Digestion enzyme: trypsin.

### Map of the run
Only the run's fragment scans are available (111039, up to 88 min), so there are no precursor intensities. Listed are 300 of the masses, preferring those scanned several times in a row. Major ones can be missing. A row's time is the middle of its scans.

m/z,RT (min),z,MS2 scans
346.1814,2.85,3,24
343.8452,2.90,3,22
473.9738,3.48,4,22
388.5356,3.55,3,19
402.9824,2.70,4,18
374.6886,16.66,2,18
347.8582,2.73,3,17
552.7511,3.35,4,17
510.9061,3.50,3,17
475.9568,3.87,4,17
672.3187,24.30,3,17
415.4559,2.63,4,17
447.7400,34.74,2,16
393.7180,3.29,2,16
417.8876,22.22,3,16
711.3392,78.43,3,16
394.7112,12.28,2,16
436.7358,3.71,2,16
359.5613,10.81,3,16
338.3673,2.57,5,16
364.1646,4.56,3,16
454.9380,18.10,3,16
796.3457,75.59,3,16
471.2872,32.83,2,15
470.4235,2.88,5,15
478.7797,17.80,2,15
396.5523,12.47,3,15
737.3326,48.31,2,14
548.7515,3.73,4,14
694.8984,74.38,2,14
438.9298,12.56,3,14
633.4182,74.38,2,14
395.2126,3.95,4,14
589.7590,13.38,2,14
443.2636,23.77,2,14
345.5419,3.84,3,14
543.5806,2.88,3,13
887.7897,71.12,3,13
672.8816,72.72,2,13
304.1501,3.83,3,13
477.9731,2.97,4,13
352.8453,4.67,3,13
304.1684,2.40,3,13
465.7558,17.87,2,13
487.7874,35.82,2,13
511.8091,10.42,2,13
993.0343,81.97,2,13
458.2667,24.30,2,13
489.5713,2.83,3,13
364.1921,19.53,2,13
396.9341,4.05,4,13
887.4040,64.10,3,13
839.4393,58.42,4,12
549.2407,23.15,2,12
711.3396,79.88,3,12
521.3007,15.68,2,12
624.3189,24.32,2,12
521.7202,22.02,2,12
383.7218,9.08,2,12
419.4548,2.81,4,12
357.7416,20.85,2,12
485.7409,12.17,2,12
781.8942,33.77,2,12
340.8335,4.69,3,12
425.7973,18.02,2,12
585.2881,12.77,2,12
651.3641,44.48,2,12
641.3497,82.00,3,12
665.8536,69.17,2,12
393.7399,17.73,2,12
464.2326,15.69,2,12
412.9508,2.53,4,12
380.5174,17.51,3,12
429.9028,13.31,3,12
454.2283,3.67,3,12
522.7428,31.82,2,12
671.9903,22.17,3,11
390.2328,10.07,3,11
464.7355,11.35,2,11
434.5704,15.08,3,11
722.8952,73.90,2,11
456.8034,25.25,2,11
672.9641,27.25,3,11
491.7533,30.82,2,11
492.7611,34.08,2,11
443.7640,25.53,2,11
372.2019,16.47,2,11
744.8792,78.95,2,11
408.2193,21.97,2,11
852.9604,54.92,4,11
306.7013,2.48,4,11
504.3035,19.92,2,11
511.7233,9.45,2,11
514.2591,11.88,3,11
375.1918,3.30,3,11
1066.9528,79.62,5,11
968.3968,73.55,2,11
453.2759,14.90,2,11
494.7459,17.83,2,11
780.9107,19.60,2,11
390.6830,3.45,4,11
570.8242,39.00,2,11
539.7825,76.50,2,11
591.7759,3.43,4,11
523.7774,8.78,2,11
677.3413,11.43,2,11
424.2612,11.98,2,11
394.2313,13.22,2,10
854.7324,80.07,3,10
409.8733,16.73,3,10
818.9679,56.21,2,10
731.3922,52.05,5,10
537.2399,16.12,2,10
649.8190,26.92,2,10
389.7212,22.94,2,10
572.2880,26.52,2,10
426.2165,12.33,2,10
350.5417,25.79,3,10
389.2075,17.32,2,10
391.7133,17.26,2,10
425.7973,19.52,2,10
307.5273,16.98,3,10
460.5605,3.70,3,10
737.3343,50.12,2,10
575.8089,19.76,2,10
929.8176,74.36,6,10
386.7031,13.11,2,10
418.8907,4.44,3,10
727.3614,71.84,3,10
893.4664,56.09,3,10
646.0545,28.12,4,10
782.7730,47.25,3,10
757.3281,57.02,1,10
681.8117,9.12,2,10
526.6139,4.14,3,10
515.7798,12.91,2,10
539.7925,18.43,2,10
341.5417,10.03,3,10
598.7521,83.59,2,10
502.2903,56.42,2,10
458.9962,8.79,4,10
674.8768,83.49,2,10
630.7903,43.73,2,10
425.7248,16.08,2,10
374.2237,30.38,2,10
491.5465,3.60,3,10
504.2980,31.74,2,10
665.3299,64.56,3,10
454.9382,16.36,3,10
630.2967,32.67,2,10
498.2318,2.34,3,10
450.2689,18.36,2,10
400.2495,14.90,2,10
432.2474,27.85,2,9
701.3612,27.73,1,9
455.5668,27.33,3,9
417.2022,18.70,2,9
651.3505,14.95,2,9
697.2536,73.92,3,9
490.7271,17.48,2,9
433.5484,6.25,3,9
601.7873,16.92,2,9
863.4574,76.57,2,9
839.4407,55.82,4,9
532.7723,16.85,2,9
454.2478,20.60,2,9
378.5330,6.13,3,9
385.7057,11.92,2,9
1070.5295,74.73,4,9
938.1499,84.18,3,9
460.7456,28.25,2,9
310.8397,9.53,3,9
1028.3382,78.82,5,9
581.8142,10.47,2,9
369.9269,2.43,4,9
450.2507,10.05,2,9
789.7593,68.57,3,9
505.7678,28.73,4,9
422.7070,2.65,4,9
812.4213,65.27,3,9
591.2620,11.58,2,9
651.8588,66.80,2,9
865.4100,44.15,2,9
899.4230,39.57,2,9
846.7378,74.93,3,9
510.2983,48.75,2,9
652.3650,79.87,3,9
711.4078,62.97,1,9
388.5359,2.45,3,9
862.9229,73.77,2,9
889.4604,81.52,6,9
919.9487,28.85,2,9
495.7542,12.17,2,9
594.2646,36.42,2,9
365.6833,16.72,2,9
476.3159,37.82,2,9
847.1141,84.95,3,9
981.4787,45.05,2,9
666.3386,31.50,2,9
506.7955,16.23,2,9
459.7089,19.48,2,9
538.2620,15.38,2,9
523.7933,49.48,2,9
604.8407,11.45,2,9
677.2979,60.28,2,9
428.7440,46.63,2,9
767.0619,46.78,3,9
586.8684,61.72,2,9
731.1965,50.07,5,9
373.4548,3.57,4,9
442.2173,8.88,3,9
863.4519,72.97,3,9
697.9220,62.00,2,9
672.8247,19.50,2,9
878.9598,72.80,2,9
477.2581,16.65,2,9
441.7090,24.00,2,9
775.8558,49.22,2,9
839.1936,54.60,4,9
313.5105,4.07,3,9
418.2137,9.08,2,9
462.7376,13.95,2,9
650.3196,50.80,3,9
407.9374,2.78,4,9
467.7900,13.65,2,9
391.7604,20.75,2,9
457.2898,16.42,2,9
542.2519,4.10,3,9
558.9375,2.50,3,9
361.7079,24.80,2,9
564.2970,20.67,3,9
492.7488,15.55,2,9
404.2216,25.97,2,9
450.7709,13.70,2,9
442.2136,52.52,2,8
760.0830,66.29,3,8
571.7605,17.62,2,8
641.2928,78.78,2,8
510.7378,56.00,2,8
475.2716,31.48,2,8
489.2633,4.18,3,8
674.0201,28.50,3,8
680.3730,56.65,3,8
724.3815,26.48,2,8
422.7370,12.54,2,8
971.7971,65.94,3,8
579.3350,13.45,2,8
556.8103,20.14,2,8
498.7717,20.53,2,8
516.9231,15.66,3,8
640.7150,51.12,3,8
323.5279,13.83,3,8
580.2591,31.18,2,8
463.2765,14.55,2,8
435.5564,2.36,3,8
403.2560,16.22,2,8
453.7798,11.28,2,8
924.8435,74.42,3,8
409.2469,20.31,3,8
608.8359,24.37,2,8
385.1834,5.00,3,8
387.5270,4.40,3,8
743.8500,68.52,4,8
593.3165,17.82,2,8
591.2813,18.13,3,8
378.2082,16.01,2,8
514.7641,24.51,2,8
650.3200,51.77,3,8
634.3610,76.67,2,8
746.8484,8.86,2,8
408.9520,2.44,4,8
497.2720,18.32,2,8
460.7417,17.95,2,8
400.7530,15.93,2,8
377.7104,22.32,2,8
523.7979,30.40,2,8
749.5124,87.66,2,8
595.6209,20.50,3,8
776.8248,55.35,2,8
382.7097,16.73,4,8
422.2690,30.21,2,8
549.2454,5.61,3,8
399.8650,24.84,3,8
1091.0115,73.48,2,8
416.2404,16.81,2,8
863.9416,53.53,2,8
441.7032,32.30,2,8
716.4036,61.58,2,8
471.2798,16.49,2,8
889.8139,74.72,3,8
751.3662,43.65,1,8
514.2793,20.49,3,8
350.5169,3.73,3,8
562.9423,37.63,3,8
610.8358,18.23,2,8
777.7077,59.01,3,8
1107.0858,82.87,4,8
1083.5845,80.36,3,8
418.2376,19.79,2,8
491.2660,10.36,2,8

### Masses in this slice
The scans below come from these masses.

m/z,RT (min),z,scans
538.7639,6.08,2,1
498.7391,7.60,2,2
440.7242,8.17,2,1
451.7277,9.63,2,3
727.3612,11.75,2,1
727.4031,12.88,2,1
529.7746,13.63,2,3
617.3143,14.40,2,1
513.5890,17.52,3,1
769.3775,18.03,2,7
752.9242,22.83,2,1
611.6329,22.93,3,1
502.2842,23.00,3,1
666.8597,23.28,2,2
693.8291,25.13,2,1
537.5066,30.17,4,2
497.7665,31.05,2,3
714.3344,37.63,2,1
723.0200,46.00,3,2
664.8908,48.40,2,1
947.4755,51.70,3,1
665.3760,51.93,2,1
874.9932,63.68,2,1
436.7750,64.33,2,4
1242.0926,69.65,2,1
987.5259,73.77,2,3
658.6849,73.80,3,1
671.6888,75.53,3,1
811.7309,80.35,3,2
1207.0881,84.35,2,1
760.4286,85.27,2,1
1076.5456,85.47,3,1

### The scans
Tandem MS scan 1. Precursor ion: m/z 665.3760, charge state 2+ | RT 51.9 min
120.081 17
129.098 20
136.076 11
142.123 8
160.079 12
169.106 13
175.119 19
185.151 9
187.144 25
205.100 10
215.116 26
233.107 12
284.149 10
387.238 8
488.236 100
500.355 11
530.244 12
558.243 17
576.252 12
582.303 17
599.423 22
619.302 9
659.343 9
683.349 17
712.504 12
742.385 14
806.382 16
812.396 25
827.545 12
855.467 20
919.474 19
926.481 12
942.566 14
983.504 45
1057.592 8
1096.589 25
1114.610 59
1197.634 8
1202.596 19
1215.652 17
First choice: LTGDDDIVLLVR selected as M+1
Estimated probability: 99%
Alternatives: nothing close
Peak annotations:
- y1, 175.119
- a2, 187.144
- y4, 500.355
- y5, 599.423
- y6, 712.504
- y7, 827.545
- y8, 942.566
- y9, 1057.592
- y10-H2O, 1096.589
- y10, 1114.610
- y11-H2O, 1197.634
- y11, 1215.652

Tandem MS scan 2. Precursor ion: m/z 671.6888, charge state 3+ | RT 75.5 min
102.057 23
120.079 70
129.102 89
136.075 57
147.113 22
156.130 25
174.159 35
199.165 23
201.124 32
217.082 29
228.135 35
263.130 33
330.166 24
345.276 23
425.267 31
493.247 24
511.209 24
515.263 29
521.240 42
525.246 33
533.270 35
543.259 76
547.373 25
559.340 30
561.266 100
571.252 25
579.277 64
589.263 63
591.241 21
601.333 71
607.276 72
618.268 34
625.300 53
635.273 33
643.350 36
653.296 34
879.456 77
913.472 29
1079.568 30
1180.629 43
First choice: TDILNYLTTVGLFDDGKK
Estimated probability: 90%
Alternatives: nothing close
Peak annotations:
- imm F, 120.079
- y1-H2O, 129.102
- imm Y, 136.075
- y1, 147.113
- b2, 217.082
- b3, 330.166
- y8, 879.456
- y10, 1079.568
- y11, 1180.629

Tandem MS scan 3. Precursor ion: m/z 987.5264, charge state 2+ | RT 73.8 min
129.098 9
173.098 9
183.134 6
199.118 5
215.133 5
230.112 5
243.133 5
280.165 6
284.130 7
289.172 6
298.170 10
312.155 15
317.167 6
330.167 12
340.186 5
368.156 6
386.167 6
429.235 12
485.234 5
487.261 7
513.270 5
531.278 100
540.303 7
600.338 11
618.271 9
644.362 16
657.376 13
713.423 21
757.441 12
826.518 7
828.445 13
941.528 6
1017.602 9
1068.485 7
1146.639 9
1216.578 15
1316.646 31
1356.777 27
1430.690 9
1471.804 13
First choice: TAGSSVDPIEFILIPGETK
Estimated probability: 90%
Alternatives: nothing close
Peak annotations:
- b3, 230.112
- internal IE, 243.133
- internal VDP, 312.155
- internal PIE, 340.186
- b5-H2O, 386.167
- b6-H2O, 485.234
- y5-H2O, 513.270
- y5, 531.278
- internal PIEFI, 600.338
- b7, 618.271
- y6, 644.362
- internal PIEFIL, 713.423
- y7, 757.441
- y9, 1017.602
- y10, 1146.639
- y12, 1356.777
- y13, 1471.804

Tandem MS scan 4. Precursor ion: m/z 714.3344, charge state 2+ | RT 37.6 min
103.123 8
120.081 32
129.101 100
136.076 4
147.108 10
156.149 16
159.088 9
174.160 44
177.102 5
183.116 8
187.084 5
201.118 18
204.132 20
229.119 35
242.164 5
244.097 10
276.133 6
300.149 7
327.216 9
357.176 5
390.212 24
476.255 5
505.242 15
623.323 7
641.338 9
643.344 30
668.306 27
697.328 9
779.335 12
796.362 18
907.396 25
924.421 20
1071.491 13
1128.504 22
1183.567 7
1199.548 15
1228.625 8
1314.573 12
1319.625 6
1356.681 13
First choice: LDAGFQQYDWGK
Estimated probability: 99%
Alternatives: nothing close
Peak annotations:
- imm F, 120.081
- y1-H2O, 129.101
- imm Y, 136.076
- y2, 204.132
- b2, 229.119
- internal FQ, 276.133
- b4, 357.176
- y3, 390.212
- y4, 505.242
- y5, 668.306
- y6-NH3, 779.335
- y6, 796.362
- y7-NH3, 907.396
- y7, 924.421
- y8, 1071.491
- y9, 1128.504
- y10, 1199.548
- y11, 1314.573

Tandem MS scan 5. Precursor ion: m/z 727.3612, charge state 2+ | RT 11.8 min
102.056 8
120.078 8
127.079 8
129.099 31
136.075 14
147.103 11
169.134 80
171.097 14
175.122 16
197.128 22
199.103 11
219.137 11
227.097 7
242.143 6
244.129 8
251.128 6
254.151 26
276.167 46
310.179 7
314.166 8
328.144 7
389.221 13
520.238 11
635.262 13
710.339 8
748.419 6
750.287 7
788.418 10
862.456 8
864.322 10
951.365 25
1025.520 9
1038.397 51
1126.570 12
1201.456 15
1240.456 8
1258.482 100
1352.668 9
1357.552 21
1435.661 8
First choice: TPETYNSSVTNLK
Estimated probability: 90%
Alternatives: nothing close
Peak annotations:
- imm E, 102.056
- imm Y, 136.075
- b3, 328.144
- y7, 748.419
- y8, 862.456
- y9, 1025.520
- y10, 1126.570
- y12, 1352.668

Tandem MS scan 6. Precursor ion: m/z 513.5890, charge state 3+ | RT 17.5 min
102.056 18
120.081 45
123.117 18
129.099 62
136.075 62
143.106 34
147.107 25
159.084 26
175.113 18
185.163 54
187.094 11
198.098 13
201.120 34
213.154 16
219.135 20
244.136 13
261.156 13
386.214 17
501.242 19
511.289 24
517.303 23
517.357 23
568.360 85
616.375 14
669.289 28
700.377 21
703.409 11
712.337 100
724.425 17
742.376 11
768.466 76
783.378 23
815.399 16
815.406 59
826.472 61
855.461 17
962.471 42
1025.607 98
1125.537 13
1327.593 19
First choice: ASGAFTGENSVEQIK selected as M+1
Estimated probability: 60%
Alternatives: nothing close
Peak annotations:
- imm E, 102.056
- imm F, 120.081
- y4, 517.303
- y5, 616.375
- y6, 703.409

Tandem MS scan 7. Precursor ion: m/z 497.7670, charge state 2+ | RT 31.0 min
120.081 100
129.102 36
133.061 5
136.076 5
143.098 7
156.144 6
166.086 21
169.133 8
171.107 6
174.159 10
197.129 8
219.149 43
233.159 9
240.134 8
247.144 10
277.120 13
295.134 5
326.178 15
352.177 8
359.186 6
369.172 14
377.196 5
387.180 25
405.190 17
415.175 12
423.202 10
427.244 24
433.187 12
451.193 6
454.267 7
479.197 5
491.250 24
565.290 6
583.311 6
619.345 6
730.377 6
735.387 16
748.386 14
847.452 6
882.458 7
First choice: FVEKPVEF
Estimated probability: 99%
Alternatives: nothing close
Peak annotations:
- imm F, 120.081
- y1, 166.086
- internal PV-CO, 169.133
- internal PV, 197.129
- a2, 219.149
- b2, 247.144
- y2-H2O, 277.120
- internal VEKP, 454.267
- y4, 491.250
- y5, 619.345
- y6-H2O, 730.377
- y6, 748.386
- y7, 847.452

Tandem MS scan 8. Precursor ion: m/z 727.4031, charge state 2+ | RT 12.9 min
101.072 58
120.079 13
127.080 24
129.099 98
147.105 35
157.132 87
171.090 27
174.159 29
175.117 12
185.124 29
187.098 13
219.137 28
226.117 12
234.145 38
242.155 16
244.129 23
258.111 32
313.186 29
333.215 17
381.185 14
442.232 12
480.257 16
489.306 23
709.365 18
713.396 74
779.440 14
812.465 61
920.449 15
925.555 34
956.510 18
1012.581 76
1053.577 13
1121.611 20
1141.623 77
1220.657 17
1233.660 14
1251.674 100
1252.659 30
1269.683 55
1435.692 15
First choice: AIQESLVSHGVVSK
Estimated probability: 99%
Alternatives: nothing close
Peak annotations:
- imm Q, 101.072
- a2, 157.132
- y2, 234.145
- internal QE, 258.111
- b3, 313.186
- y3, 333.215
- b4, 442.232
- y5, 489.306
- y7, 713.396
- y8, 812.465
- y9, 925.555
- y10, 1012.581
- b11, 1121.611
- y11, 1141.623
- b12, 1220.657
- y12-H2O, 1251.674
- y12-NH3, 1252.659
- y12, 1269.683

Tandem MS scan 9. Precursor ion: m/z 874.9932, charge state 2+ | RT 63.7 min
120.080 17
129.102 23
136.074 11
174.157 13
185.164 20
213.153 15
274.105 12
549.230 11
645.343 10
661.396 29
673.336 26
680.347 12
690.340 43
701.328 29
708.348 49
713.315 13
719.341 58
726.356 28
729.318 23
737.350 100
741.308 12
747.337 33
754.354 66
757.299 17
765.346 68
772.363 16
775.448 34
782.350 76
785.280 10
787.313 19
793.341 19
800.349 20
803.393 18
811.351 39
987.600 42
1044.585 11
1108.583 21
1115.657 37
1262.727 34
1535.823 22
First choice: VLSGEFQIVNPYLLR selected as M+1
Estimated probability: 90%
Alternatives: nothing close
Peak annotations:
- imm F, 120.080
- imm Y, 136.074
- a2, 185.164
- internal SGE, 274.105
- y6, 775.448
- y8, 987.600
- y9, 1115.657
- y10, 1262.727
- y13, 1535.823

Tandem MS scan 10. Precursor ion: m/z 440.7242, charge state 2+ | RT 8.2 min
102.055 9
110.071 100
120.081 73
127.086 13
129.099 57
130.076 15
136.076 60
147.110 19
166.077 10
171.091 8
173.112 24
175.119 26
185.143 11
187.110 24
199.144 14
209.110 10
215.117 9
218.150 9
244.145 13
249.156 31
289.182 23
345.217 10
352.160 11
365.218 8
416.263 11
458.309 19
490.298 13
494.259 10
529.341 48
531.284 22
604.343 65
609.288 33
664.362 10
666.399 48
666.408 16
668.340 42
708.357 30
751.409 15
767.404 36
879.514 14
First choice: ATVDEFAK
Estimated probability: 95%
Alternatives: nothing close
Peak annotations:
- imm E, 102.055
- imm F, 120.081
- y2, 218.150
- y3, 365.218
- y4, 494.259
- y5, 609.288
- y6, 708.357

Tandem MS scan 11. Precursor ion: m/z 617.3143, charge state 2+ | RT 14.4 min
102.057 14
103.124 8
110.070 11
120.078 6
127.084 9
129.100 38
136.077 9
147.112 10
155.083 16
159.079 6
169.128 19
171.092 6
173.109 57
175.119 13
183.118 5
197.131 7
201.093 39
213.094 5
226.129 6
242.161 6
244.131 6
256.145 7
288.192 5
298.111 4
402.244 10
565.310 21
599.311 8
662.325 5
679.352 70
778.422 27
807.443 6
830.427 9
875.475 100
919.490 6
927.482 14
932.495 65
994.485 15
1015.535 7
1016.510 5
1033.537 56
First choice: AETGPVNYNLR
Estimated probability: 99%
Alternatives: nothing close
Peak annotations:
- imm Y, 136.077
- internal GP, 155.083
- y1, 175.119
- y3, 402.244
- y4, 565.310
- y5-NH3, 662.325
- y5, 679.352
- y6, 778.422
- y7, 875.475
- y8, 932.495
- y9-H2O, 1015.535
- y9-NH3, 1016.510
- y9, 1033.537

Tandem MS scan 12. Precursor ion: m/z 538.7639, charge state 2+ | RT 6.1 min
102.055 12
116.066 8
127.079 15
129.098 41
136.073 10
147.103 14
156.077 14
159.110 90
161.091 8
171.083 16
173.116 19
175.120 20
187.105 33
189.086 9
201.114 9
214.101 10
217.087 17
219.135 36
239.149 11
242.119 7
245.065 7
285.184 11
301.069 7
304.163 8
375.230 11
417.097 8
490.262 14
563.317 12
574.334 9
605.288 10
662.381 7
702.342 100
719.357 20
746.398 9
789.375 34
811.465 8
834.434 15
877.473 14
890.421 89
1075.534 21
First choice: SVTSPDDTVR
Estimated probability: 99%
Alternatives: nothing close
Peak annotations:
- a2, 159.110
- internal TS-CO, 161.091
- y1, 175.120
- b2, 187.105
- internal TS, 189.086
- y4, 490.262
- y5, 605.288
- y6, 702.342
- y7, 789.375
- y8, 890.421

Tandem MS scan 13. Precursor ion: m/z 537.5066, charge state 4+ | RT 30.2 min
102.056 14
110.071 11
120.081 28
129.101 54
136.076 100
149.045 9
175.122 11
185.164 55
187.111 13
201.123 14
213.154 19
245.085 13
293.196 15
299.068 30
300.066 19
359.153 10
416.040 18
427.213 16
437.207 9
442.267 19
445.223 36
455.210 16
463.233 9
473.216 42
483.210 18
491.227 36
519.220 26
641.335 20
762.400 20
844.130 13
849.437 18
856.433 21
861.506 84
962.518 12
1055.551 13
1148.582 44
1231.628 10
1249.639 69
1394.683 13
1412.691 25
First choice: EDVDLYYTGELSHHEALR
Estimated probability: 90%
Alternatives: nothing close
Peak annotations:
- a1, 102.056
- imm H, 110.071
- imm Y, 136.076
- y1, 175.122
- y6, 762.400
- y7, 849.437
- y8, 962.518
- y10, 1148.582
- y11-H2O, 1231.628
- y11, 1249.639
- y12-H2O, 1394.683
- y12, 1412.691

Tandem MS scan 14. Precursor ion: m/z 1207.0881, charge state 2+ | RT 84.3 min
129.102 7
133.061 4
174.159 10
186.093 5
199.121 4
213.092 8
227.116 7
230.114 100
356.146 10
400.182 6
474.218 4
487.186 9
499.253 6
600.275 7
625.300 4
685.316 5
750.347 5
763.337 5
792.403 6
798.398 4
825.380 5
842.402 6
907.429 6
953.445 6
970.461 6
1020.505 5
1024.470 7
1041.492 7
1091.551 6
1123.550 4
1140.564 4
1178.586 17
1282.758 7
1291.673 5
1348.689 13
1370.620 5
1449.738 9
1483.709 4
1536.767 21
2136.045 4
First choice: IYPEEMISTGISAIDTMNSIAR selected as M+1
Estimated probability: 99%
Alternatives: nothing close
Peak annotations:
- internal PEE, 356.146
- internal PEEM, 487.186
- b6, 763.337
- y7, 792.403
- y8, 907.429
- y9, 1020.505
- y10, 1091.551
- y11, 1178.586
- y12, 1291.673
- y13, 1348.689
- y14, 1449.738
- y15, 1536.767
- y20, 2136.045

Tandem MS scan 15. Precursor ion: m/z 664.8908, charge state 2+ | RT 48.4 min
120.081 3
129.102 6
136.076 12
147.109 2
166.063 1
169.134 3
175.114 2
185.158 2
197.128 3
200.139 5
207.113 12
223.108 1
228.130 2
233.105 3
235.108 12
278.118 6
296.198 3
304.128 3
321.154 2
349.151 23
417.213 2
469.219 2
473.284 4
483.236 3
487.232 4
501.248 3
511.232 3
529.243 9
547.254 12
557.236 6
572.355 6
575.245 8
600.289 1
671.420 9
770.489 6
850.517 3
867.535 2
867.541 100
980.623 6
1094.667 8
First choice: AYNLPVVVAINR
Estimated probability: 99%
Alternatives: nothing close
Peak annotations:
- imm Y, 136.076
- internal PV-CO, 169.134
- internal PV, 197.128
- a2, 207.113
- b2, 235.108
- internal PVV, 296.198
- a3, 321.154
- b3, 349.151
- y4, 473.284
- y5, 572.355
- y6, 671.420
- y7, 770.489
- y8-NH3, 850.517
- y8, 867.541
- y9, 980.623
- y10, 1094.667

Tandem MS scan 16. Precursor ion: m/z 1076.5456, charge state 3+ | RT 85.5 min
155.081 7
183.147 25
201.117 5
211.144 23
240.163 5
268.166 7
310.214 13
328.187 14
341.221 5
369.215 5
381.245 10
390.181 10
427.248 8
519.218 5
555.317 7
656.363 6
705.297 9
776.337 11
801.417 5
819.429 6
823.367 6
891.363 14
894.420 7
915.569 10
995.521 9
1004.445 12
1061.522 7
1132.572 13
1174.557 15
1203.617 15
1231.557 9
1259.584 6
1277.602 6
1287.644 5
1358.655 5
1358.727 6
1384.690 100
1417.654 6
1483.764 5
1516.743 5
First choice: LDVVQTYNQDTVTGPLVPLVAIDAWEHAY
Estimated probability: 99%
Alternatives: nothing close
Peak annotations:
- internal GP, 155.081
- internal PL, 211.144
- internal GPL, 268.166
- internal PLV, 310.214
- b3, 328.187
- internal TGPL, 369.215
- y3, 390.181
- b4, 427.248
- y4, 519.218
- b5, 555.317
- b6, 656.363
- y5, 705.297
- y6, 776.337
- b7-H2O, 801.417
- b7, 819.429
- y7, 891.363
- y8, 1004.445
- b9, 1061.522
- y10, 1174.557
- b11-H2O, 1259.584
- b11, 1277.602
- y11, 1287.644
- b12-H2O, 1358.655
- y12, 1384.690
- y13, 1483.764
- b14-H2O, 1516.743

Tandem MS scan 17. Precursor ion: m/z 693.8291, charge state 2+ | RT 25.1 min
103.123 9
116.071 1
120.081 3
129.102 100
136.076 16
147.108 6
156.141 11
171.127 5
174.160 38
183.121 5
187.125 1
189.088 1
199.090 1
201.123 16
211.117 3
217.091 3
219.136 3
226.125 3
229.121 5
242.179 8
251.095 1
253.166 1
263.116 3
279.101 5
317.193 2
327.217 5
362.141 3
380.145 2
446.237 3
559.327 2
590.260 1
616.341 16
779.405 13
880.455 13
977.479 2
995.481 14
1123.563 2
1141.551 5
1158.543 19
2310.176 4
First choice: EVYDTYGLEAAR
Estimated probability: 99%
Alternatives: nothing close
Peak annotations:
- imm Y, 136.076
- a2, 201.123
- b2, 229.121
- y3, 317.193
- internal YDT, 380.145
- y4, 446.237
- y5, 559.327
- y6, 616.341
- y7, 779.405
- y8, 880.455
- y9-H2O, 977.479
- y9, 995.481
- y10, 1158.543

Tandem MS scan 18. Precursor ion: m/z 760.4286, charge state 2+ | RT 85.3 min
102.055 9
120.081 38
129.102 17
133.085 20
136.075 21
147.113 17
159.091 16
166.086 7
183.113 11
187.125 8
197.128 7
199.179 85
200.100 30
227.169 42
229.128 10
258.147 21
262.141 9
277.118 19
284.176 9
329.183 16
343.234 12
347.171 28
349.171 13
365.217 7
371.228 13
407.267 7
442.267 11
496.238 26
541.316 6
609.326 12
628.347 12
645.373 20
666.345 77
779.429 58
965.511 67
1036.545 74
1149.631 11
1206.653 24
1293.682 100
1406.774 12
First choice: ILSGLAWLGLFSDK
Estimated probability: 99%
Alternatives: nothing close
Peak annotations:
- imm F, 120.081
- y1-H2O, 129.102
- y1, 147.113
- imm W, 159.091
- a2, 199.179
- internal LSG, 258.147
- y2, 262.141
- internal SGLA, 329.183
- a4, 343.234
- y3, 349.171
- b4, 371.228
- y4, 496.238
- y5, 609.326
- y6, 666.345
- y7, 779.429
- y8, 965.511
- y9, 1036.545
- y10, 1149.631
- y11, 1206.653
- y12, 1293.682
- y13, 1406.774

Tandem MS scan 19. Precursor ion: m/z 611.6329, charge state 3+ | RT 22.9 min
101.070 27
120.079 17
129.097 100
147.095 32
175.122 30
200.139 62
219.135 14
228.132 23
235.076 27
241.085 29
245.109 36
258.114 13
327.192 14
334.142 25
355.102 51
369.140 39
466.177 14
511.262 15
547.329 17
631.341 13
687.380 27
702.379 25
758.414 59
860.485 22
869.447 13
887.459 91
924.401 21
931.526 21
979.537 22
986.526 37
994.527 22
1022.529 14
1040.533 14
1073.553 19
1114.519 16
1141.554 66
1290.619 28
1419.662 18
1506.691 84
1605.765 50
First choice: NLVSEDDEATKEIVDR
Estimated probability: 99%
Alternatives: nothing close
Peak annotations:
- y1, 175.122
- a2, 200.139
- b2, 228.132
- y5, 631.341
- y7, 860.485
- y8, 931.526
- y11, 1290.619
- y12, 1419.662
- y13, 1506.691
- y14, 1605.765
Further peaks fit a co-eluting peptide: M(ox)SVEADINGLR [z=2] - b2 235.076, b3 334.142, y6 687.380, y7 758.414, y8 887.459, y9 986.526

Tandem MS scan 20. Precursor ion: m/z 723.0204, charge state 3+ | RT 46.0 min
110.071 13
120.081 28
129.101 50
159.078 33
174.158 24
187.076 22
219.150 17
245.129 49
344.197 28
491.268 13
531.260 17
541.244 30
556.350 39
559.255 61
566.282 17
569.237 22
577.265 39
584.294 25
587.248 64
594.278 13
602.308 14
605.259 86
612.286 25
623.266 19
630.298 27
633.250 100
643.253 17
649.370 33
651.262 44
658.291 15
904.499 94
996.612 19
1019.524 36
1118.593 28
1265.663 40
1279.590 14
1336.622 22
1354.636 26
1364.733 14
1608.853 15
First choice: DANEEPFVFVDPNHPQLAK
Estimated probability: 90%
Alternatives: nothing close
Peak annotations:
- imm H, 110.071
- imm F, 120.081
- y1-H2O, 129.101
- a2, 159.078
- internal PFV, 344.197
- internal PFVF, 491.268
- y5, 556.350
- y8, 904.499
- y9, 1019.524
- y10, 1118.593
- y11, 1265.663
- y12, 1364.733
- y14, 1608.853

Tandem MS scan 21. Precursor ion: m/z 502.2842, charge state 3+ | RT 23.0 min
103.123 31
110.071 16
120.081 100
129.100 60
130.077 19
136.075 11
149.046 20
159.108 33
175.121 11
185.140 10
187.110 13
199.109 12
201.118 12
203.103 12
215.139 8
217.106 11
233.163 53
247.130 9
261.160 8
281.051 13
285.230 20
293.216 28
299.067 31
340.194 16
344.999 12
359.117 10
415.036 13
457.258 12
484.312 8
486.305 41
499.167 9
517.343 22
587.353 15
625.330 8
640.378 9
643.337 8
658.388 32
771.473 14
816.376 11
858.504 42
First choice: FIESGISIATPNKK
Estimated probability: 90%
Alternatives: nothing close
Peak annotations:
- imm F, 120.081
- a2, 233.163
- b2, 261.160
- y4, 486.305
- y5, 587.353
- y6-H2O, 640.378
- y6, 658.388
- y7, 771.473
- y8, 858.504

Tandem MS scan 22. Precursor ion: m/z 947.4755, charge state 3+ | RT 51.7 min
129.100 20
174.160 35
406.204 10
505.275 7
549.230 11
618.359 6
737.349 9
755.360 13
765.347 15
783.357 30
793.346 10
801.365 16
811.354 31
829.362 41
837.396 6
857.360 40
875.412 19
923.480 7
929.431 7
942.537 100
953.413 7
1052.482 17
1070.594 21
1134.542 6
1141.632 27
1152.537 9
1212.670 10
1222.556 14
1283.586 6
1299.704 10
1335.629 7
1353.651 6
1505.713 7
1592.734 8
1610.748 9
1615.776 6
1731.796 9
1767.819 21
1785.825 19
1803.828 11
First choice: GTLEGHN(deam)GWVTSLSTSAAQPNLLVSGSR
Estimated probability: 75%
Alternatives: nothing close
Peak annotations:
- y4, 406.204
- y5, 505.275
- y6, 618.359
- y9, 942.537
- b9, 953.413
- b10, 1052.482
- y10, 1070.594
- y11, 1141.632
- y12, 1212.670
- b12-H2O, 1222.556
- y13, 1299.704
- b13-H2O, 1335.629
- b13, 1353.651
- b16-H2O, 1610.748

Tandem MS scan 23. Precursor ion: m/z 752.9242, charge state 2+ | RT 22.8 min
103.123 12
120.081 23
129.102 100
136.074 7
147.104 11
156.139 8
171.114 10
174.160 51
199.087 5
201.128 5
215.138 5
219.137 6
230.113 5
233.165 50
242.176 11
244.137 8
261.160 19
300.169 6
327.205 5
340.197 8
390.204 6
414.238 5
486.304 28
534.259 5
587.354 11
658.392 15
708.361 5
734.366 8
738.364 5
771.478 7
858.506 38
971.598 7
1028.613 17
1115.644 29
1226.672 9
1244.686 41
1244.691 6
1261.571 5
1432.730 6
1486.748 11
The same neutral mass as scan 21, at another charge and at about the same time. Recurring here: that scan's b2, y4, y5, y6, y7 and y8.
First choice: FIESGISIATPNKK
Estimated probability: 99%
Alternatives: nothing close
Peak annotations:
- imm F, 120.081
- y1-H2O, 129.102
- internal GI, 171.114
- a2, 233.165
- b2, 261.160
- internal PNK, 340.197
- b3, 390.204
- y4, 486.304
- b5, 534.259
- y5, 587.354
- y6, 658.392
- b7, 734.366
- y7, 771.478
- y8, 858.506
- y9, 971.598
- y10, 1028.613
- y11, 1115.644
- y12-H2O, 1226.672
- y12, 1244.686

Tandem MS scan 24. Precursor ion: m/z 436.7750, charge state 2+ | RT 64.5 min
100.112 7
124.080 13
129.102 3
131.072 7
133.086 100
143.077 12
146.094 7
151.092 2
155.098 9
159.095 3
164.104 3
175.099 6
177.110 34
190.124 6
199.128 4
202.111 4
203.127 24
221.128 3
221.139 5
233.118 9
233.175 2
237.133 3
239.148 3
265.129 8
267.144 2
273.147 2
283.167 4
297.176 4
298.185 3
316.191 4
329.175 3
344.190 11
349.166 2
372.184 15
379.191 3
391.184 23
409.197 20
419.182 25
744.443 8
First choice: KTNRVVR
Estimated probability: 20%
Alternatives: KGSLVGRR, probability 10%
Peak annotations (best match):
- b3, 344.190
- y6, 744.443

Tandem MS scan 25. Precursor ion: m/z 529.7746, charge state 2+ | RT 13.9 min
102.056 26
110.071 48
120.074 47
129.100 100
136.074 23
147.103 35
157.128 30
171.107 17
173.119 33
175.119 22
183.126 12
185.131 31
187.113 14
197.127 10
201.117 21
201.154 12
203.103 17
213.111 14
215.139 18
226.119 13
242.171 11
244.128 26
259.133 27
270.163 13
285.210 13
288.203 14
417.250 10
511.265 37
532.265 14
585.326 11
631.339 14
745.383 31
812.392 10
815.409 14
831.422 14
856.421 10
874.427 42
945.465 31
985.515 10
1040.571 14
First choice: LAENVDELR
Estimated probability: 99%
Alternatives: nothing close
Peak annotations:
- imm E, 102.056
- y1, 175.119
- b2, 185.131
- y2, 288.203
- y3, 417.250
- y4, 532.265
- y5, 631.339
- y6, 745.383
- y7-H2O, 856.421
- y7, 874.427
- y8, 945.465

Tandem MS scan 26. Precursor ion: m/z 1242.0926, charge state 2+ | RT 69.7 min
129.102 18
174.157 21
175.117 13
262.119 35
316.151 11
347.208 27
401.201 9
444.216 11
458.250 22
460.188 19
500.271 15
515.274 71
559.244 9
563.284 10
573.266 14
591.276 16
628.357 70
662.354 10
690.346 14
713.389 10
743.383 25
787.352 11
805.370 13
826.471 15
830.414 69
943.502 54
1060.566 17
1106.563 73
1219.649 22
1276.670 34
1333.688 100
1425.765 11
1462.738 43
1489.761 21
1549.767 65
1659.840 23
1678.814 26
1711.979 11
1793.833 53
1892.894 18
First choice: FGGLSEVDESEGGLYLSDIGPWR
Estimated probability: 99%
Alternatives: nothing close
Peak annotations:
- y1, 175.117
- b3, 262.119
- internal SEV, 316.151
- y3, 458.250
- y4, 515.274
- a6, 563.284
- b6-H2O, 573.266
- b6, 591.276
- y5, 628.357
- a7, 662.354
- b7, 690.346
- y6, 743.383
- b8-H2O, 787.352
- b8, 805.370
- y7, 830.414
- y8, 943.502
- y9, 1106.563
- y10, 1219.649
- y11, 1276.670
- y12, 1333.688
- y13, 1462.738
- y14, 1549.767
- y15, 1678.814
- y16, 1793.833
- y17, 1892.894

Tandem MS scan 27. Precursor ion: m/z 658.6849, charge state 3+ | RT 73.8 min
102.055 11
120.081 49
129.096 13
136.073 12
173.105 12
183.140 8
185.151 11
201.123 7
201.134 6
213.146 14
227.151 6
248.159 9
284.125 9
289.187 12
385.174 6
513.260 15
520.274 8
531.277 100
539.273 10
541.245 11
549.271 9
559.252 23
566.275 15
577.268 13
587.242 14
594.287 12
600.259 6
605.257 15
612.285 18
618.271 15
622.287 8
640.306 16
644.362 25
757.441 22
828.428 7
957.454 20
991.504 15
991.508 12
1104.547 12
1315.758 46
The same neutral mass as scan 3, in a different charge state and at about the same time. Recurring here: that scan's b7, y5, y6 and y7.
First choice: TAGSSVDPIEFILIPGETK
Estimated probability: 90%
Alternatives: nothing close
Peak annotations:
- imm E, 102.055
- imm F, 120.081
- y2, 248.159
- internal PGE, 284.125
- internal PGET, 385.174
- y5-H2O, 513.260
- y5, 531.277
- b7-H2O, 600.259
- b7, 618.271
- y6, 644.362
- y7, 757.441
- b10, 957.454

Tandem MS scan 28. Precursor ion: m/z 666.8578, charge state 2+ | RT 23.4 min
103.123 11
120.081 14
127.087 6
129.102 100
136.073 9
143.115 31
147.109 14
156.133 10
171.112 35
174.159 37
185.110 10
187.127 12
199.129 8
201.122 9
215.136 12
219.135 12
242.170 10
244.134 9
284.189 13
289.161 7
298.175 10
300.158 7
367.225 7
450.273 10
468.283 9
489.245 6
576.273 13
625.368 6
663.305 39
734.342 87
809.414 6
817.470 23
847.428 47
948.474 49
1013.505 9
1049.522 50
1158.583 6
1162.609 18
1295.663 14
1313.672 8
First choice: AVLTTIASSAENR
Estimated probability: 99%
Alternatives: nothing close
Peak annotations:
- b2, 171.112
- y2, 289.161
- b5-H2O, 468.283
- y4, 489.245
- y5, 576.273
- y6, 663.305
- y7, 734.342
- y8, 847.428
- y9, 948.474
- y10, 1049.522
- y11, 1162.609

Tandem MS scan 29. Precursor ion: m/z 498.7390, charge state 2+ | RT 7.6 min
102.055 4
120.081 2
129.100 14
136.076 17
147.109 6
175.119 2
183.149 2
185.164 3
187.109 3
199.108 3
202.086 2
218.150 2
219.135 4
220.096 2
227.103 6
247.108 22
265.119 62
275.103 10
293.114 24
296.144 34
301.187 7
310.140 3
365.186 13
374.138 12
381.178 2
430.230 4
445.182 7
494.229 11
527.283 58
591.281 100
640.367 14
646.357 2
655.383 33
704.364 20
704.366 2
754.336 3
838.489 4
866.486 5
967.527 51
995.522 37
First choice: EYLPEM(ox)AK
Estimated probability: 99%
Alternatives: nothing close
Peak annotations:
- a1, 102.055
- imm Y, 136.076
- internal PE-CO, 199.108
- y2, 218.150
- internal PE, 227.103
- a2, 265.119
- b2-H2O, 275.103
- b2, 293.114
- y5++, 296.144
- y3-CH4SO, 301.187
- y3, 365.186
- internal PEM(ox), 374.138
- y4-CH4SO, 430.230
- y4, 494.229
- y5-CH4SO, 527.283
- y5, 591.281
- y6-CH4SO, 640.367
- y6, 704.364

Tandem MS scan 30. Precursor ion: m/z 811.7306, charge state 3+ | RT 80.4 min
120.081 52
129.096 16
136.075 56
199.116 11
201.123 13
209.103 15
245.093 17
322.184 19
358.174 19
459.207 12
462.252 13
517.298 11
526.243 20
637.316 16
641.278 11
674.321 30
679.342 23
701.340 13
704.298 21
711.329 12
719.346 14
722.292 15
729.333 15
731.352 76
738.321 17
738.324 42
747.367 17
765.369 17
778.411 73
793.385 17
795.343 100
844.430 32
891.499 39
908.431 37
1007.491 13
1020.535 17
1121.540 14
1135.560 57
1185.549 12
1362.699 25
First choice: AHLIEDVIEDLNYLGPDGFM(ox)R
Estimated probability: 99%
Alternatives: nothing close
Peak annotations:
- imm F, 120.081
- imm Y, 136.075
- b2, 209.103
- b3, 322.184
- y4, 526.243
- y5, 641.278
- b6, 679.342
- y7-CH4SO, 731.352
- y6, 738.324
- b7, 778.411
- y7, 795.343
- y8-CH4SO, 844.430
- b8, 891.499
- y8, 908.431
- y9-CH4SO, 1007.491
- b9, 1020.535
- b20-NH3++, 1121.540
- b10, 1135.560
- y10, 1185.549
- b12, 1362.699

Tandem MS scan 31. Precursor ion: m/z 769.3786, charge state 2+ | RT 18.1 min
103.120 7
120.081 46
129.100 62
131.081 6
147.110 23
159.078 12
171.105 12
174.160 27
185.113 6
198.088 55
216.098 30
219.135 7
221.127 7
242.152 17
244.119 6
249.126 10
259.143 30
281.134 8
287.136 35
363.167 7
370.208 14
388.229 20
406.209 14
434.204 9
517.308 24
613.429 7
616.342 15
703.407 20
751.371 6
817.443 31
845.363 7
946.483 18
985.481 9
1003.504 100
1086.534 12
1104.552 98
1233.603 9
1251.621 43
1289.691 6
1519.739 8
First choice: ASGAFTGENSVEQIK
Estimated probability: 99%
Alternatives: nothing close
Peak annotations:
- imm F, 120.081
- a2, 131.081
- y1, 147.110
- b2, 159.078
- b3-H2O, 198.088
- b3, 216.098
- internal QI, 242.152
- b4, 287.136
- internal SGAF, 363.167
- a5, 406.209
- b5, 434.204
- y6, 703.407
- y7, 817.443
- y8, 946.483
- y9, 1003.504
- y10-H2O, 1086.534
- y10, 1104.552
- y11-H2O, 1233.603
- y11, 1251.621

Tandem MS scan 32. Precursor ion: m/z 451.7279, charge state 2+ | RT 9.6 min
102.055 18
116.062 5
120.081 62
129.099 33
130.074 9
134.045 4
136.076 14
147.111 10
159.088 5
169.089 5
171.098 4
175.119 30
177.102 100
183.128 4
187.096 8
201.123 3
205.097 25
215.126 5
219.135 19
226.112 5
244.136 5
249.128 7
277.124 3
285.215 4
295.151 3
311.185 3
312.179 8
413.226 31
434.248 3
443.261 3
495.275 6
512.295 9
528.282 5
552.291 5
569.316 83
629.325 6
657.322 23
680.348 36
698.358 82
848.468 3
First choice: GFEGVTHR
Estimated probability: 99%
Alternatives: nothing close
Peak annotations:
- imm E, 102.055
- imm F, 120.081
- y1, 175.119
- a2, 177.102
- internal VT, 201.123
- b2, 205.097
- y2-NH3, 295.151
- y2, 312.179
- y3, 413.226
- y4, 512.295
- y5-NH3, 552.291
- y5, 569.316
- y6-H2O, 680.348
- y6, 698.358

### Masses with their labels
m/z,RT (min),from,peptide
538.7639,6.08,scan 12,SVTSPDDTVR
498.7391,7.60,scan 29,EYLPEM(ox)AK
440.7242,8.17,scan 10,ATVDEFAK
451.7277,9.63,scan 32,GFEGVTHR
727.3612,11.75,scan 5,TPETYNSSVTNLK
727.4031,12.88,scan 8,AIQESLVSHGVVSK
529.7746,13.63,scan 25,LAENVDELR
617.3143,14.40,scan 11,AETGPVNYNLR
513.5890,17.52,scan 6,ASGAFTGENSVEQIK selected as M+1 (uncertain)
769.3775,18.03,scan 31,ASGAFTGENSVEQIK
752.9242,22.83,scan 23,FIESGISIATPNKK
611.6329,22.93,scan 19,NLVSEDDEATKEIVDR
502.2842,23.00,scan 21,FIESGISIATPNKK
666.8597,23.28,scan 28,AVLTTIASSAENR
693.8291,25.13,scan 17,EVYDTYGLEAAR
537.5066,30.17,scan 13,EDVDLYYTGELSHHEALR
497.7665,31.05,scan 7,FVEKPVEF
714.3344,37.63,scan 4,LDAGFQQYDWGK
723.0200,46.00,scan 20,DANEEPFVFVDPNHPQLAK
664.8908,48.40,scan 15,AYNLPVVVAINR
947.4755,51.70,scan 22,GTLEGHN(deam)GWVTSLSTSAAQPNLLVSGSR (uncertain)
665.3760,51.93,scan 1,LTGDDDIVLLVR selected as M+1
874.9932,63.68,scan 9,VLSGEFQIVNPYLLR selected as M+1
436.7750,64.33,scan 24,KTNRVVR (only a guess)
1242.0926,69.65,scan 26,FGGLSEVDESEGGLYLSDIGPWR
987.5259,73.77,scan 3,TAGSSVDPIEFILIPGETK
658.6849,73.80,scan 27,TAGSSVDPIEFILIPGETK
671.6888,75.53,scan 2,TDILNYLTTVGLFDDGKK
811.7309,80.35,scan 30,AHLIEDVIEDLNYLGPDGFM(ox)R
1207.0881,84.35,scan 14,IYPEEMISTGISAIDTMNSIAR selected as M+1
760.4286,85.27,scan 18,ILSGLAWLGLFSDK
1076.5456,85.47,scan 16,LDVVQTYNQDTVTGPLVPLVAIDAWEHAY